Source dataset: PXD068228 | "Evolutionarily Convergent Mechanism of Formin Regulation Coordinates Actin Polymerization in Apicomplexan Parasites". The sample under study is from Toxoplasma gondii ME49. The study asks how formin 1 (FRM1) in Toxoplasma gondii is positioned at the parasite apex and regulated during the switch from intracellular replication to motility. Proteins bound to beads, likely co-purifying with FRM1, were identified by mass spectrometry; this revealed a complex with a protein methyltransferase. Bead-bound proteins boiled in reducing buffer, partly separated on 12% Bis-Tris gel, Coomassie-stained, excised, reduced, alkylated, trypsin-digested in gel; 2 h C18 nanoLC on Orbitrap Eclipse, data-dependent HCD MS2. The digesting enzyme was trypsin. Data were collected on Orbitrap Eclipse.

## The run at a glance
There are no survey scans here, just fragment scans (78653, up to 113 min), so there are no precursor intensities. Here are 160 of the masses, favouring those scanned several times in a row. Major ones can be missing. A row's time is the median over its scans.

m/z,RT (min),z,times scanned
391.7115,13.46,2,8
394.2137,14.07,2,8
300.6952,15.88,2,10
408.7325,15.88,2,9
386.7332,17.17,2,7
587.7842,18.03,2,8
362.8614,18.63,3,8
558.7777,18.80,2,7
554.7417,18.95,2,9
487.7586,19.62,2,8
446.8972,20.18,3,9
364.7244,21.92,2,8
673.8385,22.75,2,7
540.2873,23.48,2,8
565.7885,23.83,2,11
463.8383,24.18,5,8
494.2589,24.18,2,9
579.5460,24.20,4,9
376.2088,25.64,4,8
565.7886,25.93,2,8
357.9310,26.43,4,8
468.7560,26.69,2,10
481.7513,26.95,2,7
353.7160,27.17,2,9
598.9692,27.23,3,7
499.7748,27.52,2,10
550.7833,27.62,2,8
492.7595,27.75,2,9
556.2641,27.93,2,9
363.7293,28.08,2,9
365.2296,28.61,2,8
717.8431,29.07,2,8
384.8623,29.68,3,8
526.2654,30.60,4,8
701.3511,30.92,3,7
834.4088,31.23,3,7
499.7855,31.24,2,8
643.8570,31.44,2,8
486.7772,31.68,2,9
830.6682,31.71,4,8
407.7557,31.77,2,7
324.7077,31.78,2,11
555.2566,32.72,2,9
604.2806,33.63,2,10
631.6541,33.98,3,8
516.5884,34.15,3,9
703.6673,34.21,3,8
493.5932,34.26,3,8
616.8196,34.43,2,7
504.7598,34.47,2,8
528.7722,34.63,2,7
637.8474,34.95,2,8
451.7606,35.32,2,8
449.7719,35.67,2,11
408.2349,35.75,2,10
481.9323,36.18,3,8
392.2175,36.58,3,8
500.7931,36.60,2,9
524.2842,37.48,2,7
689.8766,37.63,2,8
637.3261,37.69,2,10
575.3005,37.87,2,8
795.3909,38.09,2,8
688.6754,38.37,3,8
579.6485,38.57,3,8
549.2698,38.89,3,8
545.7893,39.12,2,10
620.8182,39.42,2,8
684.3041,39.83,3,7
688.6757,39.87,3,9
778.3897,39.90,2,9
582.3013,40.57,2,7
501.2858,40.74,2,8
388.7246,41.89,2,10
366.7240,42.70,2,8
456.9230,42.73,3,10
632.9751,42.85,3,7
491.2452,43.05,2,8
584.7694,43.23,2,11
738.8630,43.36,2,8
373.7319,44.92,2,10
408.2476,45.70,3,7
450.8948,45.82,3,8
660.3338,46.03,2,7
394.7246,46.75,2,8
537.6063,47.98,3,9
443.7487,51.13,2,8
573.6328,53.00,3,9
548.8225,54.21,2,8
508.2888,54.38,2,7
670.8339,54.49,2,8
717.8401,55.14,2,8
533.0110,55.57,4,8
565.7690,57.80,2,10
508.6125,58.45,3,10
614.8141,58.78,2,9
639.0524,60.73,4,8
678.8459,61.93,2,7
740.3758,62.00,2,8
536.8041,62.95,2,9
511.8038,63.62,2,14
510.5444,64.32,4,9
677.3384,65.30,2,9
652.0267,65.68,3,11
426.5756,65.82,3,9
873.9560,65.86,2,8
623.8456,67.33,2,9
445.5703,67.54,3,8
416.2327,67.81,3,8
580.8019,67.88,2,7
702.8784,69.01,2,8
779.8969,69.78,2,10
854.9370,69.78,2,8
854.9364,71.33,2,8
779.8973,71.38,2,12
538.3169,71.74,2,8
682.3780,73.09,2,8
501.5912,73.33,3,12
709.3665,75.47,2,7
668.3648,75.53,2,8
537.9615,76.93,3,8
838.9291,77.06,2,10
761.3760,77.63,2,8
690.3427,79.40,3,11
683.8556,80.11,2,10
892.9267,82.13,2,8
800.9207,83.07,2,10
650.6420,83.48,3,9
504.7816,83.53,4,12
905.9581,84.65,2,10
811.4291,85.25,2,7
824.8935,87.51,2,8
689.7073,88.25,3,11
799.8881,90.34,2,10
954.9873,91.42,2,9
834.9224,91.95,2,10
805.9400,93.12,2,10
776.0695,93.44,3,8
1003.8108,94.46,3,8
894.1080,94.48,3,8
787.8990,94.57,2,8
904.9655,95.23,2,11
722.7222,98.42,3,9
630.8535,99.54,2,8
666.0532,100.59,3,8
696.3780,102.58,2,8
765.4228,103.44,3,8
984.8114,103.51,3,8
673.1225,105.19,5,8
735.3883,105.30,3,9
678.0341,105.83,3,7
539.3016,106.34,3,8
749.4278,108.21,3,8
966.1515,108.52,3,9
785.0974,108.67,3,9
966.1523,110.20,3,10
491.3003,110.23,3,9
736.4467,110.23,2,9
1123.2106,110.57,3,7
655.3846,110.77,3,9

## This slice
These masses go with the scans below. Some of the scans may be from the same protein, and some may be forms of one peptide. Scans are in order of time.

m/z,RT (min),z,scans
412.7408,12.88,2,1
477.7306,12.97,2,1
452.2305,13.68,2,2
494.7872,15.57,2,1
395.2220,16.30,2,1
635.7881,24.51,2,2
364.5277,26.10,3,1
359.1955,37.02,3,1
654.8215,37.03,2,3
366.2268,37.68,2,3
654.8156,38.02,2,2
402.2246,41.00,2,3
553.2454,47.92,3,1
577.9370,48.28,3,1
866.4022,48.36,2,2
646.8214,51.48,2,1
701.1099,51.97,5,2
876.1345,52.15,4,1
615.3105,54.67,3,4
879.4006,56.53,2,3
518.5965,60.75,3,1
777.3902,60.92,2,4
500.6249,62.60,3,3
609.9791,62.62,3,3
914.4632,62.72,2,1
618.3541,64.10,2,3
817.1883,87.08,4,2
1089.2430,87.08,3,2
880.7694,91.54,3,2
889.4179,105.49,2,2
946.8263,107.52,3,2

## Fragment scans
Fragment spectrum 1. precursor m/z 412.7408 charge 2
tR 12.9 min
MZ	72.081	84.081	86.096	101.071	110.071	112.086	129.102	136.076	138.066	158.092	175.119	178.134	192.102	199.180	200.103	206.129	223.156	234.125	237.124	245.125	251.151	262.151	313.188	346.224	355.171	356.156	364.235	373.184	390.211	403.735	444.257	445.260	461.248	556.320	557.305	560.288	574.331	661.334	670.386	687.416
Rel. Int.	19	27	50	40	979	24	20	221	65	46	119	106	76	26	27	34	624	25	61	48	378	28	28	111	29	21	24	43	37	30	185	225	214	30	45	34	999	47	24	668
Likeliest peptide: HLLAQSR, probability 99%
Source protein: Alanine--tRNA ligase (TGME49_219540, S8EMZ1)
Peak annotations: 86.096 is imm L/I | 101.071 is imm Q | 110.071 is imm H | 112.086 is imm R-NH3 | 158.092 is y1-NH3 | 175.119 is y1 | 200.103 is int. AQ | 223.156 is a2 | 245.125 is y2-NH3 | 251.151 is b2 | 262.151 is y2 | 313.188 is int. LAQ | 346.224 is b3-H2O | 364.235 is b3 | 373.184 is y3-NH3 | 390.211 is y3 | 403.735 is precursor-H2O^2 | 461.248 is y4 | 556.320 is y5-H2O | 557.305 is y5-NH3 | 574.331 is y5 | 670.386 is y6-NH3 | 687.416 is y6

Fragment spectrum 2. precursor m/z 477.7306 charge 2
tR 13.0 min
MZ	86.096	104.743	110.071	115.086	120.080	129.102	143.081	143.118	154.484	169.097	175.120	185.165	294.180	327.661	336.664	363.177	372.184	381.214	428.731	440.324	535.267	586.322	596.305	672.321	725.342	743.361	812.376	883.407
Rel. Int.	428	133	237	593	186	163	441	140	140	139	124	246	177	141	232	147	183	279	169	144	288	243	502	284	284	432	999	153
Likeliest peptide: AASENTSFK, probability 99%
Source protein: Alanine--tRNA ligase (TGME49_219540, S8EMZ1)
Peak annotations: 115.086 is a2 | 120.080 is imm F | 129.102 is y1-H2O | 143.081 is b2 | 294.180 is y2 | 363.177 is y6^2 | 381.214 is y3 | 596.305 is y5 | 725.342 is y6 | 812.376 is y7 | 883.407 is y8

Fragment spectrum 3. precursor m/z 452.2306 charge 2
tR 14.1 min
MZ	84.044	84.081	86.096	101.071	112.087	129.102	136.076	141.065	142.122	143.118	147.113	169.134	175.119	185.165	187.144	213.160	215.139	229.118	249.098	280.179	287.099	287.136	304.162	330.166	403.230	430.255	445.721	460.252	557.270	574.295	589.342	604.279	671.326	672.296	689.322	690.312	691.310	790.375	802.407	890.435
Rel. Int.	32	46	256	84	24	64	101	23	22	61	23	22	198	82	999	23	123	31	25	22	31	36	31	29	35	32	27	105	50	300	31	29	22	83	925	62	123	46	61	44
Likeliest peptide: TLDNGVER, probability 99%
Source protein: Alanine--tRNA ligase (TGME49_219540, S8EMZ1)
Peak annotations: 84.044 is imm E-H2O | 86.096 is imm L/I | 112.087 is imm R-NH3 | 175.119 is y1 | 187.144 is a2 | 215.139 is b2 | 229.118 is int. LD | 287.099 is int. DNG | 287.136 is y2-NH3 | 304.162 is y2 | 330.166 is b3 | 403.230 is y3 | 460.252 is y4 | 557.270 is y5-NH3 | 574.295 is y5 | 672.296 is y6-NH3 | 689.322 is y6 | 802.407 is y7

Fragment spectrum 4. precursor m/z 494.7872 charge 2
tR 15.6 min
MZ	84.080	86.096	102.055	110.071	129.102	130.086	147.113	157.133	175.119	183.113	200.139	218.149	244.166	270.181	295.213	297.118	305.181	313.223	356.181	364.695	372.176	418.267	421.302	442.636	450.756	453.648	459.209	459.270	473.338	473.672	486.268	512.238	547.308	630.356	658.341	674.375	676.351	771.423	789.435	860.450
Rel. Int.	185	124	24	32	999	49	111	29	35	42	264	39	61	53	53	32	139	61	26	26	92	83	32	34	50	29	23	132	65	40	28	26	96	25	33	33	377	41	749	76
Likeliest peptide: AKIEEISAK, probability 99%
Source protein: Alanine--tRNA ligase (TGME49_219540, S8EMZ1)
Peak annotations: 84.080 is imm K-NH3 | 86.096 is imm L/I | 102.055 is imm E | 129.102 is y1-H2O | 130.086 is y1-NH3 | 147.113 is y1 | 183.113 is b2-NH3 | 200.139 is b2 | 218.149 is y2 | 295.213 is b3-H2O | 305.181 is y3 | 313.223 is b3 | 372.176 is int. IEE | 418.267 is y4 | 450.756 is y8-NH3^2 | 459.209 is int. EEIS | 459.270 is y8^2 | 547.308 is y5 | 658.341 is y6-H2O | 676.351 is y6 | 771.423 is b7 | 789.435 is y7

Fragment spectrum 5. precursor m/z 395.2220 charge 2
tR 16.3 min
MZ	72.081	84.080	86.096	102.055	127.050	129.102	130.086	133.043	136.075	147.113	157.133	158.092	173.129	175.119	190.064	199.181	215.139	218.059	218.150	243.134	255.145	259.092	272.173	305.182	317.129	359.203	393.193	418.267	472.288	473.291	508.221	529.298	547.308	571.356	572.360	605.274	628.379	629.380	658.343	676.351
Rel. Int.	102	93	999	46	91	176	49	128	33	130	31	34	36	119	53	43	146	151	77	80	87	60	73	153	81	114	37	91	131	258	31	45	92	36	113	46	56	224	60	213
Compared with scan 4, this peptide measures about 199.13 Da lighter. Shared peaks include that scan's y1, y2, y3, y4, y5 and y6.
Likeliest peptide: IEEISAK, probability 99%
Source protein: Alanine--tRNA ligase (TGME49_219540, S8EMZ1)
Peak annotations: 84.080 is imm K-NH3 | 86.096 is imm L/I | 102.055 is imm E | 129.102 is y1-H2O | 130.086 is y1-NH3 | 147.113 is y1 | 215.139 is a2 | 218.150 is y2 | 243.134 is b2 | 259.092 is int. EE | 305.182 is y3 | 418.267 is y4 | 529.298 is y5-H2O | 547.308 is y5 | 658.343 is y6-H2O | 676.351 is y6

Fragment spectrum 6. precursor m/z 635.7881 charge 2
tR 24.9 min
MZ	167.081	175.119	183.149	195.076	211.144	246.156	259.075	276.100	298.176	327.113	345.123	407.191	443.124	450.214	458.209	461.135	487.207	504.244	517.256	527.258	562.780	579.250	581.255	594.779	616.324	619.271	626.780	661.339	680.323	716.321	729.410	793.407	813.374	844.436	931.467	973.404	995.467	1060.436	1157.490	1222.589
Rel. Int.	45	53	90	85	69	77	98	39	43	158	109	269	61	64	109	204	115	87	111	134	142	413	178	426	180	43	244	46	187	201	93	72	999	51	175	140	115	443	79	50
Likeliest peptide: LPSC[Carbamidomethyl]PPDEEAR, probability 99%
Source protein: Alanine--tRNA ligase (TGME49_219540, S8EMZ1)
Peak annotations: 175.119 is y1 | 183.149 is a2 | 211.144 is b2 | 246.156 is y2 | 298.176 is b3 | 327.113 is int. PSC[Carbamidomethyl]-H2O | 345.123 is int. PSC[Carbamidomethyl] | 407.191 is y7^2 | 458.209 is b4 | 487.207 is y8^2 | 504.244 is y4 | 579.250 is y10^2 | 619.271 is y5 | 626.780 is precursor-H2O^2 | 716.321 is y6 | 813.374 is y7 | 973.404 is y8 | 1060.436 is y9 | 1157.490 is y10

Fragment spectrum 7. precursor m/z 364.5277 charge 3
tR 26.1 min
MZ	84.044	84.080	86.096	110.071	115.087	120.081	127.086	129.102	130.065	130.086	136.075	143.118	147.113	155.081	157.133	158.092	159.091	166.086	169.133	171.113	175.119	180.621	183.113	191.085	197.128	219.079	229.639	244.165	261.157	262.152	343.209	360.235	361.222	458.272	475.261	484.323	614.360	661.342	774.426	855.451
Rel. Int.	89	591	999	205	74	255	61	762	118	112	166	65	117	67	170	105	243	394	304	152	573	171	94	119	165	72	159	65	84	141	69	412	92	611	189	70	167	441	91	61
Likeliest peptide: VM[Oxidation]AIWDGKR, probability 95%
Source protein: Alanine--tRNA ligase (TGME49_219540, S8EMZ1)
Peak annotations: 84.080 is imm K-NH3 | 86.096 is imm L/I | 158.092 is y1-NH3 | 159.091 is imm W | 175.119 is y1 | 180.621 is y3^2 | 183.113 is b2-CH4SO | 343.209 is y3-NH3 | 360.235 is y3 | 475.261 is y4 | 661.342 is y5 | 774.426 is y6

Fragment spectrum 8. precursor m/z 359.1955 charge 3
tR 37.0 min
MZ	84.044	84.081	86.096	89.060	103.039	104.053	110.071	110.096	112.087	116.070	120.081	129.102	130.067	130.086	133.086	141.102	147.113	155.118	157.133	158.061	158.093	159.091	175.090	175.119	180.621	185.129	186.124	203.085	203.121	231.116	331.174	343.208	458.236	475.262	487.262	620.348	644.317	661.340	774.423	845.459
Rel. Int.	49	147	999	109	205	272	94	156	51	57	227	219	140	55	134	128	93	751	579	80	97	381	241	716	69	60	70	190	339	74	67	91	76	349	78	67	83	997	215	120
Relative to scan 7, this peptide measures about 16.00 Da lighter. The peaks in common include that scan's y1, y3^2, y4, y5 and y6.
Likeliest peptide: VMAIWDGKR, probability 99%
Source protein: Alanine--tRNA ligase (TGME49_219540, S8EMZ1)
Peak annotations: 84.081 is imm K-NH3 | 86.096 is imm L/I | 104.053 is imm M | 112.087 is imm R-NH3 | 157.133 is int. AI-CO | 158.093 is y1-NH3 | 159.091 is imm W | 175.090 is int. MA-CO | 175.119 is y1 | 180.621 is y3^2 | 185.129 is int. AI | 186.124 is int. GK | 203.085 is int. MA | 203.121 is a2 | 231.116 is b2 | 331.174 is y5^2 | 343.208 is y3-NH3 | 458.236 is y4-NH3 | 475.262 is y4 | 644.317 is y5-NH3 | 661.340 is y5 | 774.423 is y6 | 845.459 is y7

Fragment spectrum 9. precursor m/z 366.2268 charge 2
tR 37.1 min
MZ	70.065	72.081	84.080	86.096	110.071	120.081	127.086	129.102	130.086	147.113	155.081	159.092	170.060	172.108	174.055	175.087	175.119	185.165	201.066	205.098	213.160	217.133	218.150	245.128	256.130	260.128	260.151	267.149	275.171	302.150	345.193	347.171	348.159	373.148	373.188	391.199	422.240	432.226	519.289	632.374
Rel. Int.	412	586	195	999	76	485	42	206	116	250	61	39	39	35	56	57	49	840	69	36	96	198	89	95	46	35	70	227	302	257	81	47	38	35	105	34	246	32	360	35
Likeliest peptide: VLPFGAK, probability 99%
Source protein: Alanine--tRNA ligase (TGME49_219540, S8EMZ1)
Peak annotations: 70.065 is imm P | 72.081 is imm V | 84.080 is imm K-NH3 | 86.096 is imm L/I | 120.081 is imm F | 129.102 is y1-H2O | 130.086 is y1-NH3 | 147.113 is y1 | 185.165 is a2 | 205.098 is int. FG | 213.160 is b2 | 217.133 is int. PF-CO | 218.150 is y2 | 245.128 is int. PF | 260.151 is y5^2 | 275.171 is y3 | 302.150 is int. PFG | 373.188 is int. PFGA | 422.240 is y4 | 519.289 is y5 | 632.374 is y6

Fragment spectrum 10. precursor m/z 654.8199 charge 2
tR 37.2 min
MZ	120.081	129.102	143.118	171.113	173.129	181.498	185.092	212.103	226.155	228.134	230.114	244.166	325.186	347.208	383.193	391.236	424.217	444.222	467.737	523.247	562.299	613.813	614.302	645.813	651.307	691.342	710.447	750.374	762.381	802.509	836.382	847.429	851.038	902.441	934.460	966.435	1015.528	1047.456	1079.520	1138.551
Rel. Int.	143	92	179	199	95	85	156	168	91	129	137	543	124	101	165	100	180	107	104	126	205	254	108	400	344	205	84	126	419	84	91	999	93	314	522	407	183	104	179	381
Likeliest peptide: QTLGM[Oxidation]AEGNFPK, probability 99%
Source protein: Alanine--tRNA ligase (TGME49_219540, S8EMZ1)
Peak annotations: 120.081 is imm F | 129.102 is y1-H2O | 212.103 is b2-H2O | 226.155 is y2-H2O | 230.114 is b2 | 244.166 is y2 | 325.186 is b3-H2O | 383.193 is b4-NH3 | 391.236 is y3 | 562.299 is y5 | 645.813 is precursor-H2O^2 | 691.342 is y6 | 762.381 is y7 | 902.441 is y9-CH4SO | 966.435 is y9 | 1015.528 is y10-CH4SO | 1047.456 is b10-H2O | 1079.520 is y10
Likely also present: AVGFSPVGASSSSR (2+), giving 171.113 is b2 | 228.134 is b3 | 523.247 is y5 | 651.307 is y7 | 750.374 is y8 | 847.429 is y9 | 934.460 is y10 | 1138.551 is y12

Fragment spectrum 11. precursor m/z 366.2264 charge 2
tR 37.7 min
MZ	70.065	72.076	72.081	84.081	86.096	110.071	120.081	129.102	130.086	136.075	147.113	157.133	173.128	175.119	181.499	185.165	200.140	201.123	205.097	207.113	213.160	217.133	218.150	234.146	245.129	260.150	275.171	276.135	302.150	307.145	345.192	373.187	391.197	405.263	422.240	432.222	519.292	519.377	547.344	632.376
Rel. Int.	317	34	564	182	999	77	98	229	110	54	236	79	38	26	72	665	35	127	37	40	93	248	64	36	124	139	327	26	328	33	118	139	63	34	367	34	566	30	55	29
The same precursor as scan 9. The peaks in common include scan 9's b2, y1, y2, y3, y4, y5, y5^2 and y6.
Likeliest peptide: VLPFGAK, probability 99%
Source protein: Alanine--tRNA ligase (TGME49_219540, S8EMZ1)
Peak annotations: 70.065 is imm P | 72.081 is imm V | 84.081 is imm K-NH3 | 86.096 is imm L/I | 120.081 is imm F | 129.102 is y1-H2O | 130.086 is y1-NH3 | 147.113 is y1 | 185.165 is a2 | 200.140 is y2-H2O | 201.123 is y2-NH3 | 205.097 is int. FG | 213.160 is b2 | 217.133 is int. PF-CO | 218.150 is y2 | 245.129 is int. PF | 260.150 is y5^2 | 275.171 is y3 | 276.135 is int. FGA | 302.150 is int. PFG | 373.187 is int. PFGA | 422.240 is y4 | 519.292 is y5 | 632.376 is y6

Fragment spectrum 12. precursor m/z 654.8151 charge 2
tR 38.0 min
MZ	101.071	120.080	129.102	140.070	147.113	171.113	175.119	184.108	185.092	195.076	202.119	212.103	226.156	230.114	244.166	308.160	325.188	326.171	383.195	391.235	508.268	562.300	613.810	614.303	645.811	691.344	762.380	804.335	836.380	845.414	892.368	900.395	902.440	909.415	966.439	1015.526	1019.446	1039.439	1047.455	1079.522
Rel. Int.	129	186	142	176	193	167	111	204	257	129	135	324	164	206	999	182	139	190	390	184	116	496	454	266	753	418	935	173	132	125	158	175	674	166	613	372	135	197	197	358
The same precursor as scan 10. Recurring here: scan 10's b2, y2, y3, y5, y6, y7, y9 and y10.
Likeliest peptide: QTLGM[Oxidation]AEGNFPK, probability 99%
Source protein: Alanine--tRNA ligase (TGME49_219540, S8EMZ1)
Peak annotations: 101.071 is a1 | 120.080 is imm F | 129.102 is y1-H2O | 147.113 is y1 | 171.113 is int. LG | 202.119 is a2 | 212.103 is b2-H2O | 226.156 is y2-H2O | 230.114 is b2 | 244.166 is y2 | 325.188 is b3-H2O | 326.171 is b3-NH3 | 383.195 is b4-NH3 | 391.235 is y3 | 562.300 is y5 | 645.811 is precursor-H2O^2 | 691.344 is y6 | 762.380 is y7 | 845.414 is y8-CH4SO | 900.395 is b9-H2O | 902.440 is y9-CH4SO | 909.415 is y8 | 966.439 is y9 | 1015.526 is y10-CH4SO | 1047.455 is b10-H2O | 1079.522 is y10

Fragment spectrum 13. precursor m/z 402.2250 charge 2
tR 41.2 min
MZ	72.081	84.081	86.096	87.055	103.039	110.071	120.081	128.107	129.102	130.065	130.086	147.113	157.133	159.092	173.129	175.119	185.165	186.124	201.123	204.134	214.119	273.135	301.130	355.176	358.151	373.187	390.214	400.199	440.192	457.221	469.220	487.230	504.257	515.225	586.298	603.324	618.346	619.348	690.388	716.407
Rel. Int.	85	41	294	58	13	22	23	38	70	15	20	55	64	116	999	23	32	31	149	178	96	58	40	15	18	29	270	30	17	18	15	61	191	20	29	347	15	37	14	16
Likeliest peptide: SLVNWGK, probability 99%
Source protein: Alveolin domain containing intermediate filament IMC14 (ALV9, A0A125YGR4)
Peak annotations: 72.081 is imm V | 84.081 is imm K-NH3 | 86.096 is imm L/I | 87.055 is imm N | 129.102 is y1-H2O | 130.086 is y1-NH3 | 147.113 is y1 | 159.092 is imm W | 173.129 is a2 | 186.124 is y2-H2O | 201.123 is b2 | 204.134 is y2 | 214.119 is int. VN | 273.135 is int. NW-CO | 301.130 is int. NW | 358.151 is int. NWG | 373.187 is y3-NH3 | 390.214 is y3 | 400.199 is int. VNW | 457.221 is int. VNWG | 487.230 is y4-NH3 | 504.257 is y4 | 586.298 is y5-NH3 | 603.324 is y5 | 716.407 is y6

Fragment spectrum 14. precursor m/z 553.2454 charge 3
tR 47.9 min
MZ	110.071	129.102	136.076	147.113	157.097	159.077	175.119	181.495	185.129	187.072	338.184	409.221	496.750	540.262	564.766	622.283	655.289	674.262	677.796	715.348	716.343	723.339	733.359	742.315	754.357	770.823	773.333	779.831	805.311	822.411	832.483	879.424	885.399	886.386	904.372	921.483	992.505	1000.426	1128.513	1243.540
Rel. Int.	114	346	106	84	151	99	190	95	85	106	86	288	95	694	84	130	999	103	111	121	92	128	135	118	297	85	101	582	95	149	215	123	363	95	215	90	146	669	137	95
Likeliest peptide: VGEEDKDMVDMAYR, probability 99%
Source protein: Alanine--tRNA ligase (TGME49_219540, S8EMZ1)
Peak annotations: 129.102 is a2 | 136.076 is imm Y | 157.097 is b2 | 159.077 is int. GE-CO | 175.119 is y1 | 187.072 is int. GE | 338.184 is y2 | 409.221 is y3 | 540.262 is y4 | 564.766 is y9^2 | 622.283 is y10^2 | 655.289 is y5 | 677.796 is y11-H2O^2 | 742.315 is b13^2 | 754.357 is y6 | 770.823 is y13-H2O^2 | 773.333 is b7 | 779.831 is y13^2 | 885.399 is y7 | 904.372 is b8 | 1000.426 is y8 | 1128.513 is y9 | 1243.540 is y10

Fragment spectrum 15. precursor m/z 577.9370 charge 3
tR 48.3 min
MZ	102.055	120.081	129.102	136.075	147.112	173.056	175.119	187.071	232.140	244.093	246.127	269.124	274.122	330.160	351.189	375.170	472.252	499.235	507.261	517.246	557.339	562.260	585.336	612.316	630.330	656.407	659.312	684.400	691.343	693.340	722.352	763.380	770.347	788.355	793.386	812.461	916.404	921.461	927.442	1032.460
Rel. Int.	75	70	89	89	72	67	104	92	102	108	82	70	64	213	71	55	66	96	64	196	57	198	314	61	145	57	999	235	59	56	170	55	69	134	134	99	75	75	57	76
Likeliest peptide: C[Carbamidomethyl]LTAAIADGAEPSNEGR, probability 99%
Source protein: Alanine--tRNA ligase (TGME49_219540, S8EMZ1)
Peak annotations: 102.055 is imm E | 173.056 is int. DG | 175.119 is y1 | 187.071 is int. AD | 232.140 is y2 | 244.093 is int. NE | 246.127 is a2 | 274.122 is b2 | 330.160 is y6^2 | 375.170 is b3 | 499.235 is b5-H2O | 517.246 is b5 | 562.260 is y5 | 612.316 is b6-H2O | 630.330 is b6 | 659.312 is y6 | 770.347 is y7-H2O | 788.355 is y7

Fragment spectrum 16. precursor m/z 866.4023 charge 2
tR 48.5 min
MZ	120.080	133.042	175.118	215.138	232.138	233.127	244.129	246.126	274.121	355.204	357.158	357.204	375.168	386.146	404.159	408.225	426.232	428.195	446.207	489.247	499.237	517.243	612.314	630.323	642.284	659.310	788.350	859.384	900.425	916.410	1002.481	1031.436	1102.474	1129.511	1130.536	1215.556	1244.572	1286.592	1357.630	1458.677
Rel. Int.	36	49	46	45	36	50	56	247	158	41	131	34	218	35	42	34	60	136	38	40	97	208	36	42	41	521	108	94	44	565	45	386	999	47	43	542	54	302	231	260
Same neutral mass as scan 15, in a different charge state and at about the same time. Recurring here: that scan's b2, b3, b5, b6, y1, y2, y6 and y7.
Likeliest peptide: C[Carbamidomethyl]LTAAIADGAEPSNEGR, probability 99%
Source protein: Alanine--tRNA ligase (TGME49_219540, S8EMZ1)
Peak annotations: 133.042 is a1 | 175.118 is y1 | 215.138 is int. LT | 232.138 is y2 | 244.129 is int. TAA | 246.126 is a2 | 274.121 is b2 | 357.158 is b3-H2O | 375.168 is b3 | 428.195 is b4-H2O | 446.207 is b4 | 489.247 is a5 | 499.237 is b5-H2O | 517.243 is b5 | 612.314 is b6-H2O | 630.323 is b6 | 642.284 is y6-NH3 | 659.310 is y6 | 788.350 is y7 | 859.384 is y8 | 916.410 is y9 | 1031.436 is y10 | 1102.474 is y11 | 1215.556 is y12 | 1286.592 is y13 | 1357.630 is y14 | 1458.677 is y15

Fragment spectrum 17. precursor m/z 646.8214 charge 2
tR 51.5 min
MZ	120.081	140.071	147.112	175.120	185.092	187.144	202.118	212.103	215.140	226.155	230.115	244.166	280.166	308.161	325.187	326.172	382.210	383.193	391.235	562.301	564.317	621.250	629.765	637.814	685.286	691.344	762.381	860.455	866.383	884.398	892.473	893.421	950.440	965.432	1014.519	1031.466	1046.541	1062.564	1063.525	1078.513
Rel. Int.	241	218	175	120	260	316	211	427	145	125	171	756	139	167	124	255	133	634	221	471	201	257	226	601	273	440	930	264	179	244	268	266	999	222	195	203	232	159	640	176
Against scan 12, this peptide measures about 15.99 Da lighter. The peaks in common include scan 12's b2, y1, y2, y3, y5, y6 and y7. Moved by the same mass: that scan's y8 to 893.421, y9 to 950.440, y10 to 1063.525.
Likeliest peptide: QTLGMAEGNFPK, probability 99%
Source protein: Alanine--tRNA ligase (TGME49_219540, S8EMZ1)
Peak annotations: 120.081 is imm F | 147.112 is y1 | 187.144 is int. TL-CO | 202.118 is a2 | 212.103 is b2-H2O | 215.140 is int. TL | 226.155 is y2-H2O | 230.115 is b2 | 244.166 is y2 | 325.187 is b3-H2O | 326.172 is b3-NH3 | 382.210 is b4-H2O | 383.193 is b4-NH3 | 391.235 is y3 | 562.301 is y5 | 637.814 is precursor-H2O^2 | 691.344 is y6 | 762.381 is y7 | 884.398 is b9-H2O | 893.421 is y8 | 950.440 is y9 | 1031.466 is b10-H2O | 1063.525 is y10

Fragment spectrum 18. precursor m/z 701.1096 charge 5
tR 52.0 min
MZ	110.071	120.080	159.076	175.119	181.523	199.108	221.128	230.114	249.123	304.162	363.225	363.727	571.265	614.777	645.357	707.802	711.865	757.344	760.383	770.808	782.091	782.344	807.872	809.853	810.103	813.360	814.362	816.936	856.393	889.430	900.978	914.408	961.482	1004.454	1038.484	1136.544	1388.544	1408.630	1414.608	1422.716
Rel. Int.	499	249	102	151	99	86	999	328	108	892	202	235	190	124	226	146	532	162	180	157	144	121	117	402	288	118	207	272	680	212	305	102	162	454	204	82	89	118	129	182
Likeliest peptide: TFQC[Carbamidomethyl]SHHGDC[Carbamidomethyl]PVGGLHPTVGESHDEDLLDER, probability 99%
Source protein: Alveolin domain containing intermediate filament IMC14 (ALV9, A0A125YGR4)
Peak annotations: 110.071 is imm H | 120.080 is imm F | 175.119 is y1 | 199.108 is int. PT | 221.128 is a2 | 249.123 is b2 | 304.162 is y2 | 571.265 is y9^2 | 614.777 is y10^2 | 645.357 is y5 | 707.802 is y12^2 | 757.344 is y13^2 | 760.383 is y6 | 770.808 is b14^2 | 807.872 is y14^2 | 856.393 is y15^2 | 889.430 is y7 | 914.408 is y25^3 | 1004.454 is y8 | 1038.484 is y19^2 | 1136.544 is y21^2 | 1414.608 is y12

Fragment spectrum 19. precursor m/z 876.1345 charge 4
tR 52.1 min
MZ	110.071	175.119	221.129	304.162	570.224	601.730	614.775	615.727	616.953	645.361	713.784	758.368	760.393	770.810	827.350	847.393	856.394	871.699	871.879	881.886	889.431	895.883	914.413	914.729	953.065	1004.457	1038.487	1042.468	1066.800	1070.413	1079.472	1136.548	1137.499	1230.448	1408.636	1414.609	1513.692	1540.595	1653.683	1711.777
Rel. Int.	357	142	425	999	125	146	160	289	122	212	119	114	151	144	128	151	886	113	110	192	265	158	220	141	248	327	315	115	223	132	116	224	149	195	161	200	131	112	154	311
Same neutral mass as scan 18, at another charge and at about the same time. The peaks in common include scan 18's y7, y8, y10^2, y12, y15^2, y19^2, y21^2 and y25^3.
Likeliest peptide: TFQC[Carbamidomethyl]SHHGDC[Carbamidomethyl]PVGGLHPTVGESHDEDLLDER, probability 99%
Source protein: Alveolin domain containing intermediate filament IMC14 (ALV9, A0A125YGR4)
Peak annotations: 110.071 is imm H | 175.119 is y1 | 221.129 is a2 | 304.162 is y2 | 614.775 is y10^2 | 615.727 is b10^2 | 616.953 is y16^3 | 645.361 is y5 | 713.784 is b12^2 | 760.393 is y6 | 770.810 is b14^2 | 827.350 is b15^2 | 847.393 is y15-H2O^2 | 856.394 is y15^2 | 871.699 is b24^3 | 871.879 is precursor-NH3^4 | 889.431 is y7 | 895.883 is b16^2 | 914.413 is y25^3 | 914.729 is b25^3 | 953.065 is b26^3 | 1004.457 is y8 | 1038.487 is y19^2 | 1042.468 is y28^3 | 1066.800 is b29^3 | 1070.413 is b9 | 1136.548 is y21^2 | 1137.499 is b21^2 | 1230.448 is b10 | 1414.609 is y12 | 1513.692 is y13 | 1540.595 is b14 | 1653.683 is b15 | 1711.777 is y15

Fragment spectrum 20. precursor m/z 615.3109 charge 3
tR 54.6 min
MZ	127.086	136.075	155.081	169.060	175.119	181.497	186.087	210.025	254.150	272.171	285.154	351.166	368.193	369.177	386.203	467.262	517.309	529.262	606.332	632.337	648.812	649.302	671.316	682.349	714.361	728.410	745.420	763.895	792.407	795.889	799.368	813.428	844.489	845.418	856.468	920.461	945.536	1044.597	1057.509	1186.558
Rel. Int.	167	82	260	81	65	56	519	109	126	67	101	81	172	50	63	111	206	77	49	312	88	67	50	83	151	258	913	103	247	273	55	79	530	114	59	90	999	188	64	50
Likeliest peptide: GPVYLQEHQPM[Oxidation]YLPR, probability 99%
Source protein: Alveolin domain containing intermediate filament IMC14 (ALV9, A0A125YGR4)
Peak annotations: 127.086 is a2 | 136.075 is imm Y | 155.081 is b2 | 175.119 is y1 | 254.150 is b3 | 272.171 is y2 | 529.262 is y8^2 | 648.812 is b11^2 | 649.302 is y10-NH3^2 | 714.361 is y11^2 | 728.410 is y6-CH4SO | 792.407 is y6 | 795.889 is y12^2 | 813.428 is y13-CH4SO^2 | 845.418 is y13^2 | 856.468 is y7-CH4SO | 920.461 is y7 | 1057.509 is y8 | 1186.558 is y9

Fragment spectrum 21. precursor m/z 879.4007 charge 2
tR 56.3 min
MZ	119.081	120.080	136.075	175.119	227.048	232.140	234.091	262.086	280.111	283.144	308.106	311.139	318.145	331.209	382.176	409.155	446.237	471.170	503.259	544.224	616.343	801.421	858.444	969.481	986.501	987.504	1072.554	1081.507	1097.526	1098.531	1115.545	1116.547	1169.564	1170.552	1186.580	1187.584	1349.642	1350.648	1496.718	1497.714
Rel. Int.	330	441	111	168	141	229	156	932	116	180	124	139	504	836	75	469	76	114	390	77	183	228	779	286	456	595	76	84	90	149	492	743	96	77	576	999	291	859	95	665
Likeliest peptide: TC[Carbamidomethyl]FYAEQGGQIGDVGR, probability 99%
Source protein: Alanine--tRNA ligase (TGME49_219540, S8EMZ1)
Peak annotations: 120.080 is imm F | 136.075 is imm Y | 175.119 is y1 | 232.140 is y2 | 234.091 is a2 | 262.086 is b2 | 280.111 is int. C[Carbamidomethyl]F-CO | 283.144 is int. FY-CO | 308.106 is int. C[Carbamidomethyl]F | 311.139 is int. FY | 331.209 is y3 | 382.176 is int. FYA | 409.155 is b3 | 446.237 is y4 | 471.170 is int. C[Carbamidomethyl]FY | 503.259 is y5 | 616.343 is y6 | 801.421 is y8 | 858.444 is y9 | 969.481 is y10-NH3 | 986.501 is y10 | 1097.526 is y11-H2O | 1115.545 is y11 | 1169.564 is y12-NH3 | 1186.580 is y12 | 1349.642 is y13 | 1496.718 is y14

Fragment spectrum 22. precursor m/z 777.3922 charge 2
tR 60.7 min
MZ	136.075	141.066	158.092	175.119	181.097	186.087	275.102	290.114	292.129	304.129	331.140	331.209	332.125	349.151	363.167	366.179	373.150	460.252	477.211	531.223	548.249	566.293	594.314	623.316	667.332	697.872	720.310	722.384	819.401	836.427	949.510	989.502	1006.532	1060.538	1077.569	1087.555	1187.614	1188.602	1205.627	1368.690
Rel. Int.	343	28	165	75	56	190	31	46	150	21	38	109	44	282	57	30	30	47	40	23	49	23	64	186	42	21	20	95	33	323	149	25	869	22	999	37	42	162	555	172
Likeliest peptide: NAYQAGLNVYEGVR, probability 99%
Source protein: Alveolin domain containing intermediate filament IMC14 (ALV9, A0A125YGR4)
Peak annotations: 136.075 is imm Y | 158.092 is a2 | 175.119 is y1 | 186.087 is b2 | 292.129 is int. YQ | 331.140 is b3-H2O | 331.209 is y3 | 332.125 is b3-NH3 | 349.151 is b3 | 363.167 is int. AYQ | 460.252 is y4 | 477.211 is b4 | 531.223 is b5-NH3 | 548.249 is b5 | 594.314 is y11-H2O^2 | 623.316 is y5 | 722.384 is y6 | 819.401 is y7-NH3 | 836.427 is y7 | 949.510 is y8 | 989.502 is y9-NH3 | 1006.532 is y9 | 1060.538 is y10-NH3 | 1077.569 is y10 | 1187.614 is y11-H2O | 1188.602 is y11-NH3 | 1205.627 is y11 | 1368.690 is y12

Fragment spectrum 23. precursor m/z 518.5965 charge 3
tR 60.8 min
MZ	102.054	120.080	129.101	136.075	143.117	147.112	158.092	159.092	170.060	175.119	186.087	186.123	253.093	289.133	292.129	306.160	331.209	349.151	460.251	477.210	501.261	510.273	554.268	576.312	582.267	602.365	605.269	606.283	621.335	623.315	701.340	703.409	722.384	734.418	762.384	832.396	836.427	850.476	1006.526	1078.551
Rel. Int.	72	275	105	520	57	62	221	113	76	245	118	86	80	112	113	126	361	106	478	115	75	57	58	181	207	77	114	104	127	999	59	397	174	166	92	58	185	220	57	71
Same neutral mass as scan 22, at another charge and at about the same time. Recurring here: scan 22's b4, y1, y3, y4, y5, y6, y7 and y9.
Likeliest peptide: NAYQAGLNVYEGVR, probability 99%
Source protein: Alveolin domain containing intermediate filament IMC14 (ALV9, A0A125YGR4)
Peak annotations: 102.054 is imm E | 136.075 is imm Y | 158.092 is a2 | 175.119 is y1 | 186.087 is b2 | 292.129 is int. YQ | 331.209 is y3 | 349.151 is b3 | 460.251 is y4 | 477.210 is b4 | 605.269 is b6 | 606.283 is y5-NH3 | 623.315 is y5 | 722.384 is y6 | 832.396 is b8 | 836.427 is y7 | 1006.526 is y9

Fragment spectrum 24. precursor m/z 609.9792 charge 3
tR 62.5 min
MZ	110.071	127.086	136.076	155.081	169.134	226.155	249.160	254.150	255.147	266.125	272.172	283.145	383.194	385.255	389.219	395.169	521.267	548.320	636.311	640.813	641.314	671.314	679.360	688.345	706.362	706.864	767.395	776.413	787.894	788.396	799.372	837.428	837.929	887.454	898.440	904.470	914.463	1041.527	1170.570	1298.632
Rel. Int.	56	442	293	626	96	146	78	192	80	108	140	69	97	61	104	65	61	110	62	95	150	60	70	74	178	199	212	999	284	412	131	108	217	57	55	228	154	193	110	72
Compared with scan 20, this peptide measures about 16.00 Da lighter. Shared peaks include that scan's b2, b3 and y2. Moved by the same mass, divided by the ion's charge: scan 20's b11^2 to 640.813, y6 to 776.413, y7 to 904.470, y8 to 1041.527, y8^2 to 521.267.
Likeliest peptide: GPVYLQEHQPMYLPR, probability 99%
Source protein: Alveolin domain containing intermediate filament IMC14 (ALV9, A0A125YGR4)
Peak annotations: 110.071 is imm H | 127.086 is a2 | 136.076 is imm Y | 155.081 is b2 | 226.155 is a3 | 254.150 is b3 | 255.147 is y2-NH3 | 266.125 is int. HQ | 272.172 is y2 | 385.255 is y3 | 395.169 is int. QEH | 521.267 is y8^2 | 548.320 is y4 | 640.813 is b11^2 | 679.360 is y5 | 706.362 is y11^2 | 706.864 is y11^2+i | 776.413 is y6 | 787.894 is y12^2 | 788.396 is y12^2+i | 837.428 is y13^2 | 837.929 is y13^2+i | 904.470 is y7 | 914.463 is precursor^2 | 1041.527 is y8 | 1170.570 is y9 | 1298.632 is y10

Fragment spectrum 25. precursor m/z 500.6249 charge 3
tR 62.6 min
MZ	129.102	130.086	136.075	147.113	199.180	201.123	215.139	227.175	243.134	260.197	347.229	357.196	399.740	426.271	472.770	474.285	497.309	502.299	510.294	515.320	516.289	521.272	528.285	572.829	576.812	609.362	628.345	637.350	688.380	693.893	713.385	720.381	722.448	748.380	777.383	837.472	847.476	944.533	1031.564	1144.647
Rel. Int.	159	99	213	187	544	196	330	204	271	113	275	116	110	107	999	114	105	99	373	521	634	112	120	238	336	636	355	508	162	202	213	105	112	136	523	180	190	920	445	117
Likeliest peptide: ILELSPGLRPYGGK, probability 99%
Source protein: Alanine--tRNA ligase (TGME49_219540, S8EMZ1)
Peak annotations: 129.102 is y1-H2O | 130.086 is y1-NH3 | 136.075 is imm Y | 147.113 is y1 | 199.180 is a2 | 201.123 is int. LS | 215.139 is int. LE-CO | 227.175 is b2 | 243.134 is int. LE | 472.770 is y9^2 | 516.289 is y10^2 | 521.272 is y5 | 572.829 is y11^2 | 628.345 is y12-H2O^2 | 637.350 is y12^2 | 693.893 is y13^2 | 847.476 is y8 | 944.533 is y9 | 1031.564 is y10 | 1144.647 is y11

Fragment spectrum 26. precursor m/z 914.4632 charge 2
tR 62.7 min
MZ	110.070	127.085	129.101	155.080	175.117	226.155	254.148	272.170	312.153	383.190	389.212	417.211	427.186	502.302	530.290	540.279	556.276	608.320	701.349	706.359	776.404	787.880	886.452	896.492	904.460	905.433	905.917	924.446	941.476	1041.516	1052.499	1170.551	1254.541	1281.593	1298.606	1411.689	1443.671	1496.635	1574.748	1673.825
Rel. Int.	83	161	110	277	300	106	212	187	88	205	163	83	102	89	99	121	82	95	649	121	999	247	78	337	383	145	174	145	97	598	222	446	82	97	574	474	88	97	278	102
The same neutral mass as scan 24, at another charge and at about the same time. Recurring here: scan 24's y2, y6, y7, y8, y9, y10, y11^2 and y12^2.
Likeliest peptide: GPVYLQEHQPMYLPR, probability 99%
Source protein: Alveolin domain containing intermediate filament IMC14 (ALV9, A0A125YGR4)
Peak annotations: 110.070 is imm H | 127.085 is a2 | 155.080 is b2 | 175.117 is y1 | 226.155 is a3 | 254.148 is b3 | 272.170 is y2 | 389.212 is a4 | 417.211 is b4 | 530.290 is b5 | 706.359 is y11^2 | 776.404 is y6 | 787.880 is y12^2 | 904.460 is y7 | 905.433 is precursor-H2O^2 | 924.446 is b8 | 1041.516 is y8 | 1052.499 is b9 | 1170.551 is y9 | 1281.593 is y10-NH3 | 1298.606 is y10 | 1411.689 is y11 | 1443.671 is b12 | 1574.748 is y12 | 1673.825 is y13

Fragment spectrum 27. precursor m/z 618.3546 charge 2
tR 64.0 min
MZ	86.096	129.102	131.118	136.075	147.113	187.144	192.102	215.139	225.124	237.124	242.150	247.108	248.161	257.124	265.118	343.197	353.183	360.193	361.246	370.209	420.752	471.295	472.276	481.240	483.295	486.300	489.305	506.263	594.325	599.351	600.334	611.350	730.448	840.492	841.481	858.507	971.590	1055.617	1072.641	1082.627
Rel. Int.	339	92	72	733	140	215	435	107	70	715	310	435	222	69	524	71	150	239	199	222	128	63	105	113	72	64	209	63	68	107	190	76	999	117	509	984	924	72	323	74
Likeliest peptide: YTIQLQQLTK, probability 99%
Source protein: Alveolin domain containing intermediate filament IMC14 (ALV9, A0A125YGR4)
Peak annotations: 86.096 is imm L/I | 129.102 is y1-H2O | 136.075 is imm Y | 147.113 is y1 | 187.144 is int. TI-CO | 215.139 is int. TI | 237.124 is a2 | 242.150 is int. IQ | 247.108 is b2-H2O | 248.161 is y2 | 257.124 is int. QQ | 265.118 is b2 | 343.197 is int. TIQ | 360.193 is b3-H2O | 361.246 is y3 | 370.209 is int. QLQ | 420.752 is y7-H2O^2 | 471.295 is y4-H2O | 472.276 is y4-NH3 | 483.295 is int. IQLQ | 486.300 is y8^2 | 489.305 is y4 | 506.263 is b4 | 599.351 is y5-H2O | 600.334 is y5-NH3 | 730.448 is y6 | 840.492 is y7-H2O | 841.481 is y7-NH3 | 858.507 is y7 | 971.590 is y8 | 1055.617 is y9-NH3 | 1072.641 is y9

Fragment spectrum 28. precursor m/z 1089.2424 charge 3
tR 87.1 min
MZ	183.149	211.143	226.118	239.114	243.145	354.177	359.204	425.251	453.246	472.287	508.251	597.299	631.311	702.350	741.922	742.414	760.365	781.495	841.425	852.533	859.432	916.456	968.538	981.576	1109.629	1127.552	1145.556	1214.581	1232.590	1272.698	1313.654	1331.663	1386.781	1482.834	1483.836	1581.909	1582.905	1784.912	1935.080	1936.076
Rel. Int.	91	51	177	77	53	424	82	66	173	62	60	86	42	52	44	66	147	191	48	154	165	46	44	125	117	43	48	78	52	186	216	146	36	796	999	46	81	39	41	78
Likeliest peptide: THTSVAYVGGTASVPQQVPIYQEAPVILSPR, probability 99%
Source protein: Alveolin domain containing intermediate filament IMC14 (ALV9, A0A125YGR4)
Peak annotations: 183.149 is int. PI-CO | 211.143 is int. PI | 226.118 is int. PQ | 239.114 is b2 | 354.177 is int. PQQ | 359.204 is y3 | 453.246 is int. VPQQ | 472.287 is y4 | 508.251 is b5-H2O | 597.299 is b6 | 631.311 is int. PIYQE | 702.350 is int. PIYQEA | 741.922 is y13^2 | 760.365 is b7 | 781.495 is y7 | 841.425 is b8-H2O | 852.533 is y8 | 859.432 is b8 | 916.456 is b9 | 981.576 is y9 | 1109.629 is y10 | 1127.552 is b12-H2O | 1145.556 is b12 | 1214.581 is b13-H2O | 1232.590 is b13 | 1272.698 is y11 | 1313.654 is b14-H2O | 1331.663 is b14 | 1482.834 is y13 | 1483.836 is y13+i | 1581.909 is y14 | 1582.905 is y14+i | 1935.080 is y17 | 1936.076 is y17+i

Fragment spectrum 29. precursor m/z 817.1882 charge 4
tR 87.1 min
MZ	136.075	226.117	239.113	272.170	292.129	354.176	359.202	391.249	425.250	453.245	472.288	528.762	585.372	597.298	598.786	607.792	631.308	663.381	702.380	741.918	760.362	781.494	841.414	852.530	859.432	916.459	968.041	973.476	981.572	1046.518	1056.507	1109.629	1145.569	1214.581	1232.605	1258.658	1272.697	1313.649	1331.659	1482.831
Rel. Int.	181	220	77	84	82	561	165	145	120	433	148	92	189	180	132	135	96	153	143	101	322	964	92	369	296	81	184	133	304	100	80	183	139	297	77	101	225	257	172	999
Same neutral mass as scan 28, in a different charge state and at about the same time. Shared peaks include that scan's y4, y7, y8, y9, y10, y11, y13 and y13^2.
Likeliest peptide: THTSVAYVGGTASVPQQVPIYQEAPVILSPR, probability 99%
Source protein: Alveolin domain containing intermediate filament IMC14 (ALV9, A0A125YGR4)
Peak annotations: 136.075 is imm Y | 226.117 is int. PQ | 239.113 is b2 | 272.170 is y2 | 292.129 is int. YQ | 354.176 is int. PQQ | 359.202 is y3 | 391.249 is y7^2 | 453.245 is int. VPQQ | 472.288 is y4 | 528.762 is b11-H2O^2 | 585.372 is y5 | 597.298 is b6 | 607.792 is b13-H2O^2 | 631.308 is int. PIYQE | 663.381 is int. PQQVPI | 741.918 is y13^2 | 760.362 is b7 | 781.494 is y7 | 841.414 is b8-H2O | 852.530 is y8 | 859.432 is b8 | 916.459 is b9 | 968.041 is y17^2 | 973.476 is b10 | 981.572 is y9 | 1056.507 is b11-H2O | 1109.629 is y10 | 1145.569 is b12 | 1214.581 is b13-H2O | 1232.605 is b13 | 1272.697 is y11 | 1313.649 is b14-H2O | 1331.659 is b14 | 1482.831 is y13

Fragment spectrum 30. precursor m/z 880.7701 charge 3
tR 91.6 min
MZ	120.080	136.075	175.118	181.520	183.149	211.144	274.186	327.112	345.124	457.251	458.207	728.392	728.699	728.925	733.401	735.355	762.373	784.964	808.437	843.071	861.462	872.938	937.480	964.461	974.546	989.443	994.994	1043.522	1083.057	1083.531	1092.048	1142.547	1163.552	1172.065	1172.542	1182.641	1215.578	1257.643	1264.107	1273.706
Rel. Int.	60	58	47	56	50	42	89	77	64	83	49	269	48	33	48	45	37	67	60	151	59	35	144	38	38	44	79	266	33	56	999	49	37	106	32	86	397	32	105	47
Against scan 6, this peptide measures about 1369.73 Da heavier. Shared peaks include scan 6's b2, b4 and y1. Moved by the same mass, divided by the ion's charge: that scan's y7^2 to 1092.048 (y18^2 here), y8^2 to 1172.065 (y19^2 here), y10^2 to 1264.107 (y21^2 here).
Likeliest peptide: LPSC[Carbamidomethyl]PPDEEARDIWLQYLPANR, probability 99%
Source protein: Alanine--tRNA ligase (TGME49_219540, S8EMZ1)
Peak annotations: 136.075 is imm Y | 175.118 is y1 | 183.149 is a2 | 211.144 is b2 | 327.112 is int. PSC[Carbamidomethyl]-H2O | 345.124 is int. PSC[Carbamidomethyl] | 457.251 is y4 | 458.207 is b4 | 733.401 is y6 | 808.437 is y13^2 | 843.071 is y21^3 | 861.462 is y7 | 937.480 is y15^2 | 974.546 is y8 | 994.994 is y16^2 | 1043.522 is y17^2 | 1083.531 is b18-H2O^2 | 1092.048 is y18^2 | 1163.552 is y19-NH3^2 | 1172.065 is y19^2 | 1215.578 is y20^2 | 1264.107 is y21^2 | 1273.706 is y10

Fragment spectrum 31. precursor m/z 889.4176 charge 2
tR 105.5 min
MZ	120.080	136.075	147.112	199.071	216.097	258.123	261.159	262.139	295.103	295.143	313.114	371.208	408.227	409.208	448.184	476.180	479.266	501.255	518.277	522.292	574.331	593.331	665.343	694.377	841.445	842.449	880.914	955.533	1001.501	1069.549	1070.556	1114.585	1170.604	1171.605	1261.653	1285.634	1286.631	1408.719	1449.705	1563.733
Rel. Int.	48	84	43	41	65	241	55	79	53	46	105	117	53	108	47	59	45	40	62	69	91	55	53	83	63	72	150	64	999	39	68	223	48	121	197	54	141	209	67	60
Likeliest peptide: QSNYDTDLFTALFDK, probability 99%
Source protein: Alanine--tRNA ligase (TGME49_219540, S8EMZ1)
Peak annotations: 120.080 is imm F | 136.075 is imm Y | 147.112 is y1 | 199.071 is b2-NH3 | 216.097 is b2 | 262.139 is y2 | 313.114 is b3-NH3 | 409.208 is y3 | 476.180 is b4-NH3 | 522.292 is y4 | 593.331 is y5 | 694.377 is y6 | 841.445 is y7 | 880.914 is precursor-NH3^2 | 1069.549 is y9 | 1170.604 is y10 | 1285.634 is y11
Likely also present: AWIFFLPSQDANTIR (2+), giving 258.123 is b2 | 371.208 is b3 | 518.277 is b4 | 574.331 is y5 | 665.343 is b5 | 1001.501 is y9 | 1114.585 is y10 | 1261.653 is y11 | 1408.719 is y12

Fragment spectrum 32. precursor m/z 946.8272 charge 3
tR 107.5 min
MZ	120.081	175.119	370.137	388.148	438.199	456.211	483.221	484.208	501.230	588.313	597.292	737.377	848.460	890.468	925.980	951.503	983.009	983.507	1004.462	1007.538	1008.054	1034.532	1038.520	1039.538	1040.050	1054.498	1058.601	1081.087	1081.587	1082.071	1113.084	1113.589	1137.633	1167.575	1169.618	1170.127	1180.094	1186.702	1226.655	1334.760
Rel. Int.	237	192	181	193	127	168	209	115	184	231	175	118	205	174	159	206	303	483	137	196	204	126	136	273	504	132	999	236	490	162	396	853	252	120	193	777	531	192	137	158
Likeliest peptide: GDNTLLFINAGM[Oxidation]NQFKPIFLGQIDR, probability 99%
Source protein: Alanine--tRNA ligase (TGME49_219540, S8EMZ1)
Peak annotations: 120.081 is imm F | 175.119 is y1 | 370.137 is b4-H2O | 388.148 is b4 | 483.221 is b5-H2O | 484.208 is b5-NH3 | 501.230 is b5 | 588.313 is y5 | 597.292 is b6-NH3 | 848.460 is y7 | 890.468 is y15^2 | 925.980 is y16^2 | 983.009 is y17^2 | 983.507 is y17^2+i | 1039.538 is y18^2 | 1058.601 is y9 | 1081.087 is y19-CH4SO^2 | 1081.587 is y19-CH4SO^2+i | 1113.084 is y19^2 | 1113.589 is y19^2+i | 1169.618 is y20^2 | 1186.702 is y10

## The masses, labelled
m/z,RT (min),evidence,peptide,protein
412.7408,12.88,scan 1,HLLAQSR,Alanine--tRNA ligase (S8EMZ1)
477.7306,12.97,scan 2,AASENTSFK,Alanine--tRNA ligase (S8EMZ1)
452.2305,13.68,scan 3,TLDNGVER,Alanine--tRNA ligase (S8EMZ1)
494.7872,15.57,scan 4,AKIEEISAK,Alanine--tRNA ligase (S8EMZ1)
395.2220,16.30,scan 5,IEEISAK,Alanine--tRNA ligase (S8EMZ1)
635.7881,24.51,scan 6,LPSC[Carbamidomethyl]PPDEEAR,Alanine--tRNA ligase (S8EMZ1)
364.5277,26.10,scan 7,VM[Oxidation]AIWDGKR,Alanine--tRNA ligase (S8EMZ1)
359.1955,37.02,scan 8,VMAIWDGKR,Alanine--tRNA ligase (S8EMZ1)
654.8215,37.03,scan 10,QTLGM[Oxidation]AEGNFPK,Alanine--tRNA ligase (S8EMZ1)
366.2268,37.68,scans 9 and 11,VLPFGAK,Alanine--tRNA ligase (S8EMZ1)
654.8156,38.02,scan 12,QTLGM[Oxidation]AEGNFPK,Alanine--tRNA ligase (S8EMZ1)
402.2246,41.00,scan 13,SLVNWGK,ALV9
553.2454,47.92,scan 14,VGEEDKDMVDMAYR,Alanine--tRNA ligase (S8EMZ1)
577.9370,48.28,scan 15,C[Carbamidomethyl]LTAAIADGAEPSNEGR,Alanine--tRNA ligase (S8EMZ1)
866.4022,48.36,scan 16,C[Carbamidomethyl]LTAAIADGAEPSNEGR,Alanine--tRNA ligase (S8EMZ1)
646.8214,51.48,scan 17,QTLGMAEGNFPK,Alanine--tRNA ligase (S8EMZ1)
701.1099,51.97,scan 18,TFQC[Carbamidomethyl]SHHGDC[Carbamidomethyl]PVGGLHPTVGESHDEDLLDER,ALV9
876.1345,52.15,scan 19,TFQC[Carbamidomethyl]SHHGDC[Carbamidomethyl]PVGGLHPTVGESHDEDLLDER,ALV9
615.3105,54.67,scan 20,GPVYLQEHQPM[Oxidation]YLPR,ALV9
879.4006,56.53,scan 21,TC[Carbamidomethyl]FYAEQGGQIGDVGR,Alanine--tRNA ligase (S8EMZ1)
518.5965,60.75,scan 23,NAYQAGLNVYEGVR,ALV9
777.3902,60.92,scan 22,NAYQAGLNVYEGVR,ALV9
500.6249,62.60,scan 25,ILELSPGLRPYGGK,Alanine--tRNA ligase (S8EMZ1)
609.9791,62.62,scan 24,GPVYLQEHQPMYLPR,ALV9
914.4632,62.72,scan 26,GPVYLQEHQPMYLPR,ALV9
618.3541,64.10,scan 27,YTIQLQQLTK,ALV9
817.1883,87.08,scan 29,THTSVAYVGGTASVPQQVPIYQEAPVILSPR,ALV9
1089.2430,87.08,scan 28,THTSVAYVGGTASVPQQVPIYQEAPVILSPR,ALV9
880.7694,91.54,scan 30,LPSC[Carbamidomethyl]PPDEEARDIWLQYLPANR,Alanine--tRNA ligase (S8EMZ1)
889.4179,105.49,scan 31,QSNYDTDLFTALFDK,Alanine--tRNA ligase (S8EMZ1)
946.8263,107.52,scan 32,GDNTLLFINAGM[Oxidation]NQFKPIFLGQIDR,Alanine--tRNA ligase (S8EMZ1)

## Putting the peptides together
- Scans 1, 2, 3, 4, 5, 6, 7, 8, 9, 10, 11, 12, 14, 15, 16, 17, 21, 25, 30, 31 and 32: 16 peptides of Alanine--tRNA ligase (TGME49_219540, S8EMZ1). These scans cover residues 253-261, 297-321, 406-434, 517-559, 567-583, 600-611, 648-655, 715-723, 739-745, 781-789 and 813-828 of its 1280 residues.
- Scans 13, 18, 19, 20, 22, 23, 24, 26, 27, 28 and 29: 6 peptides of Alveolin domain containing intermediate filament IMC14 (ALV9, A0A125YGR4). These scans cover residues 614-644, 651-706 and 711-731 of its 733 residues.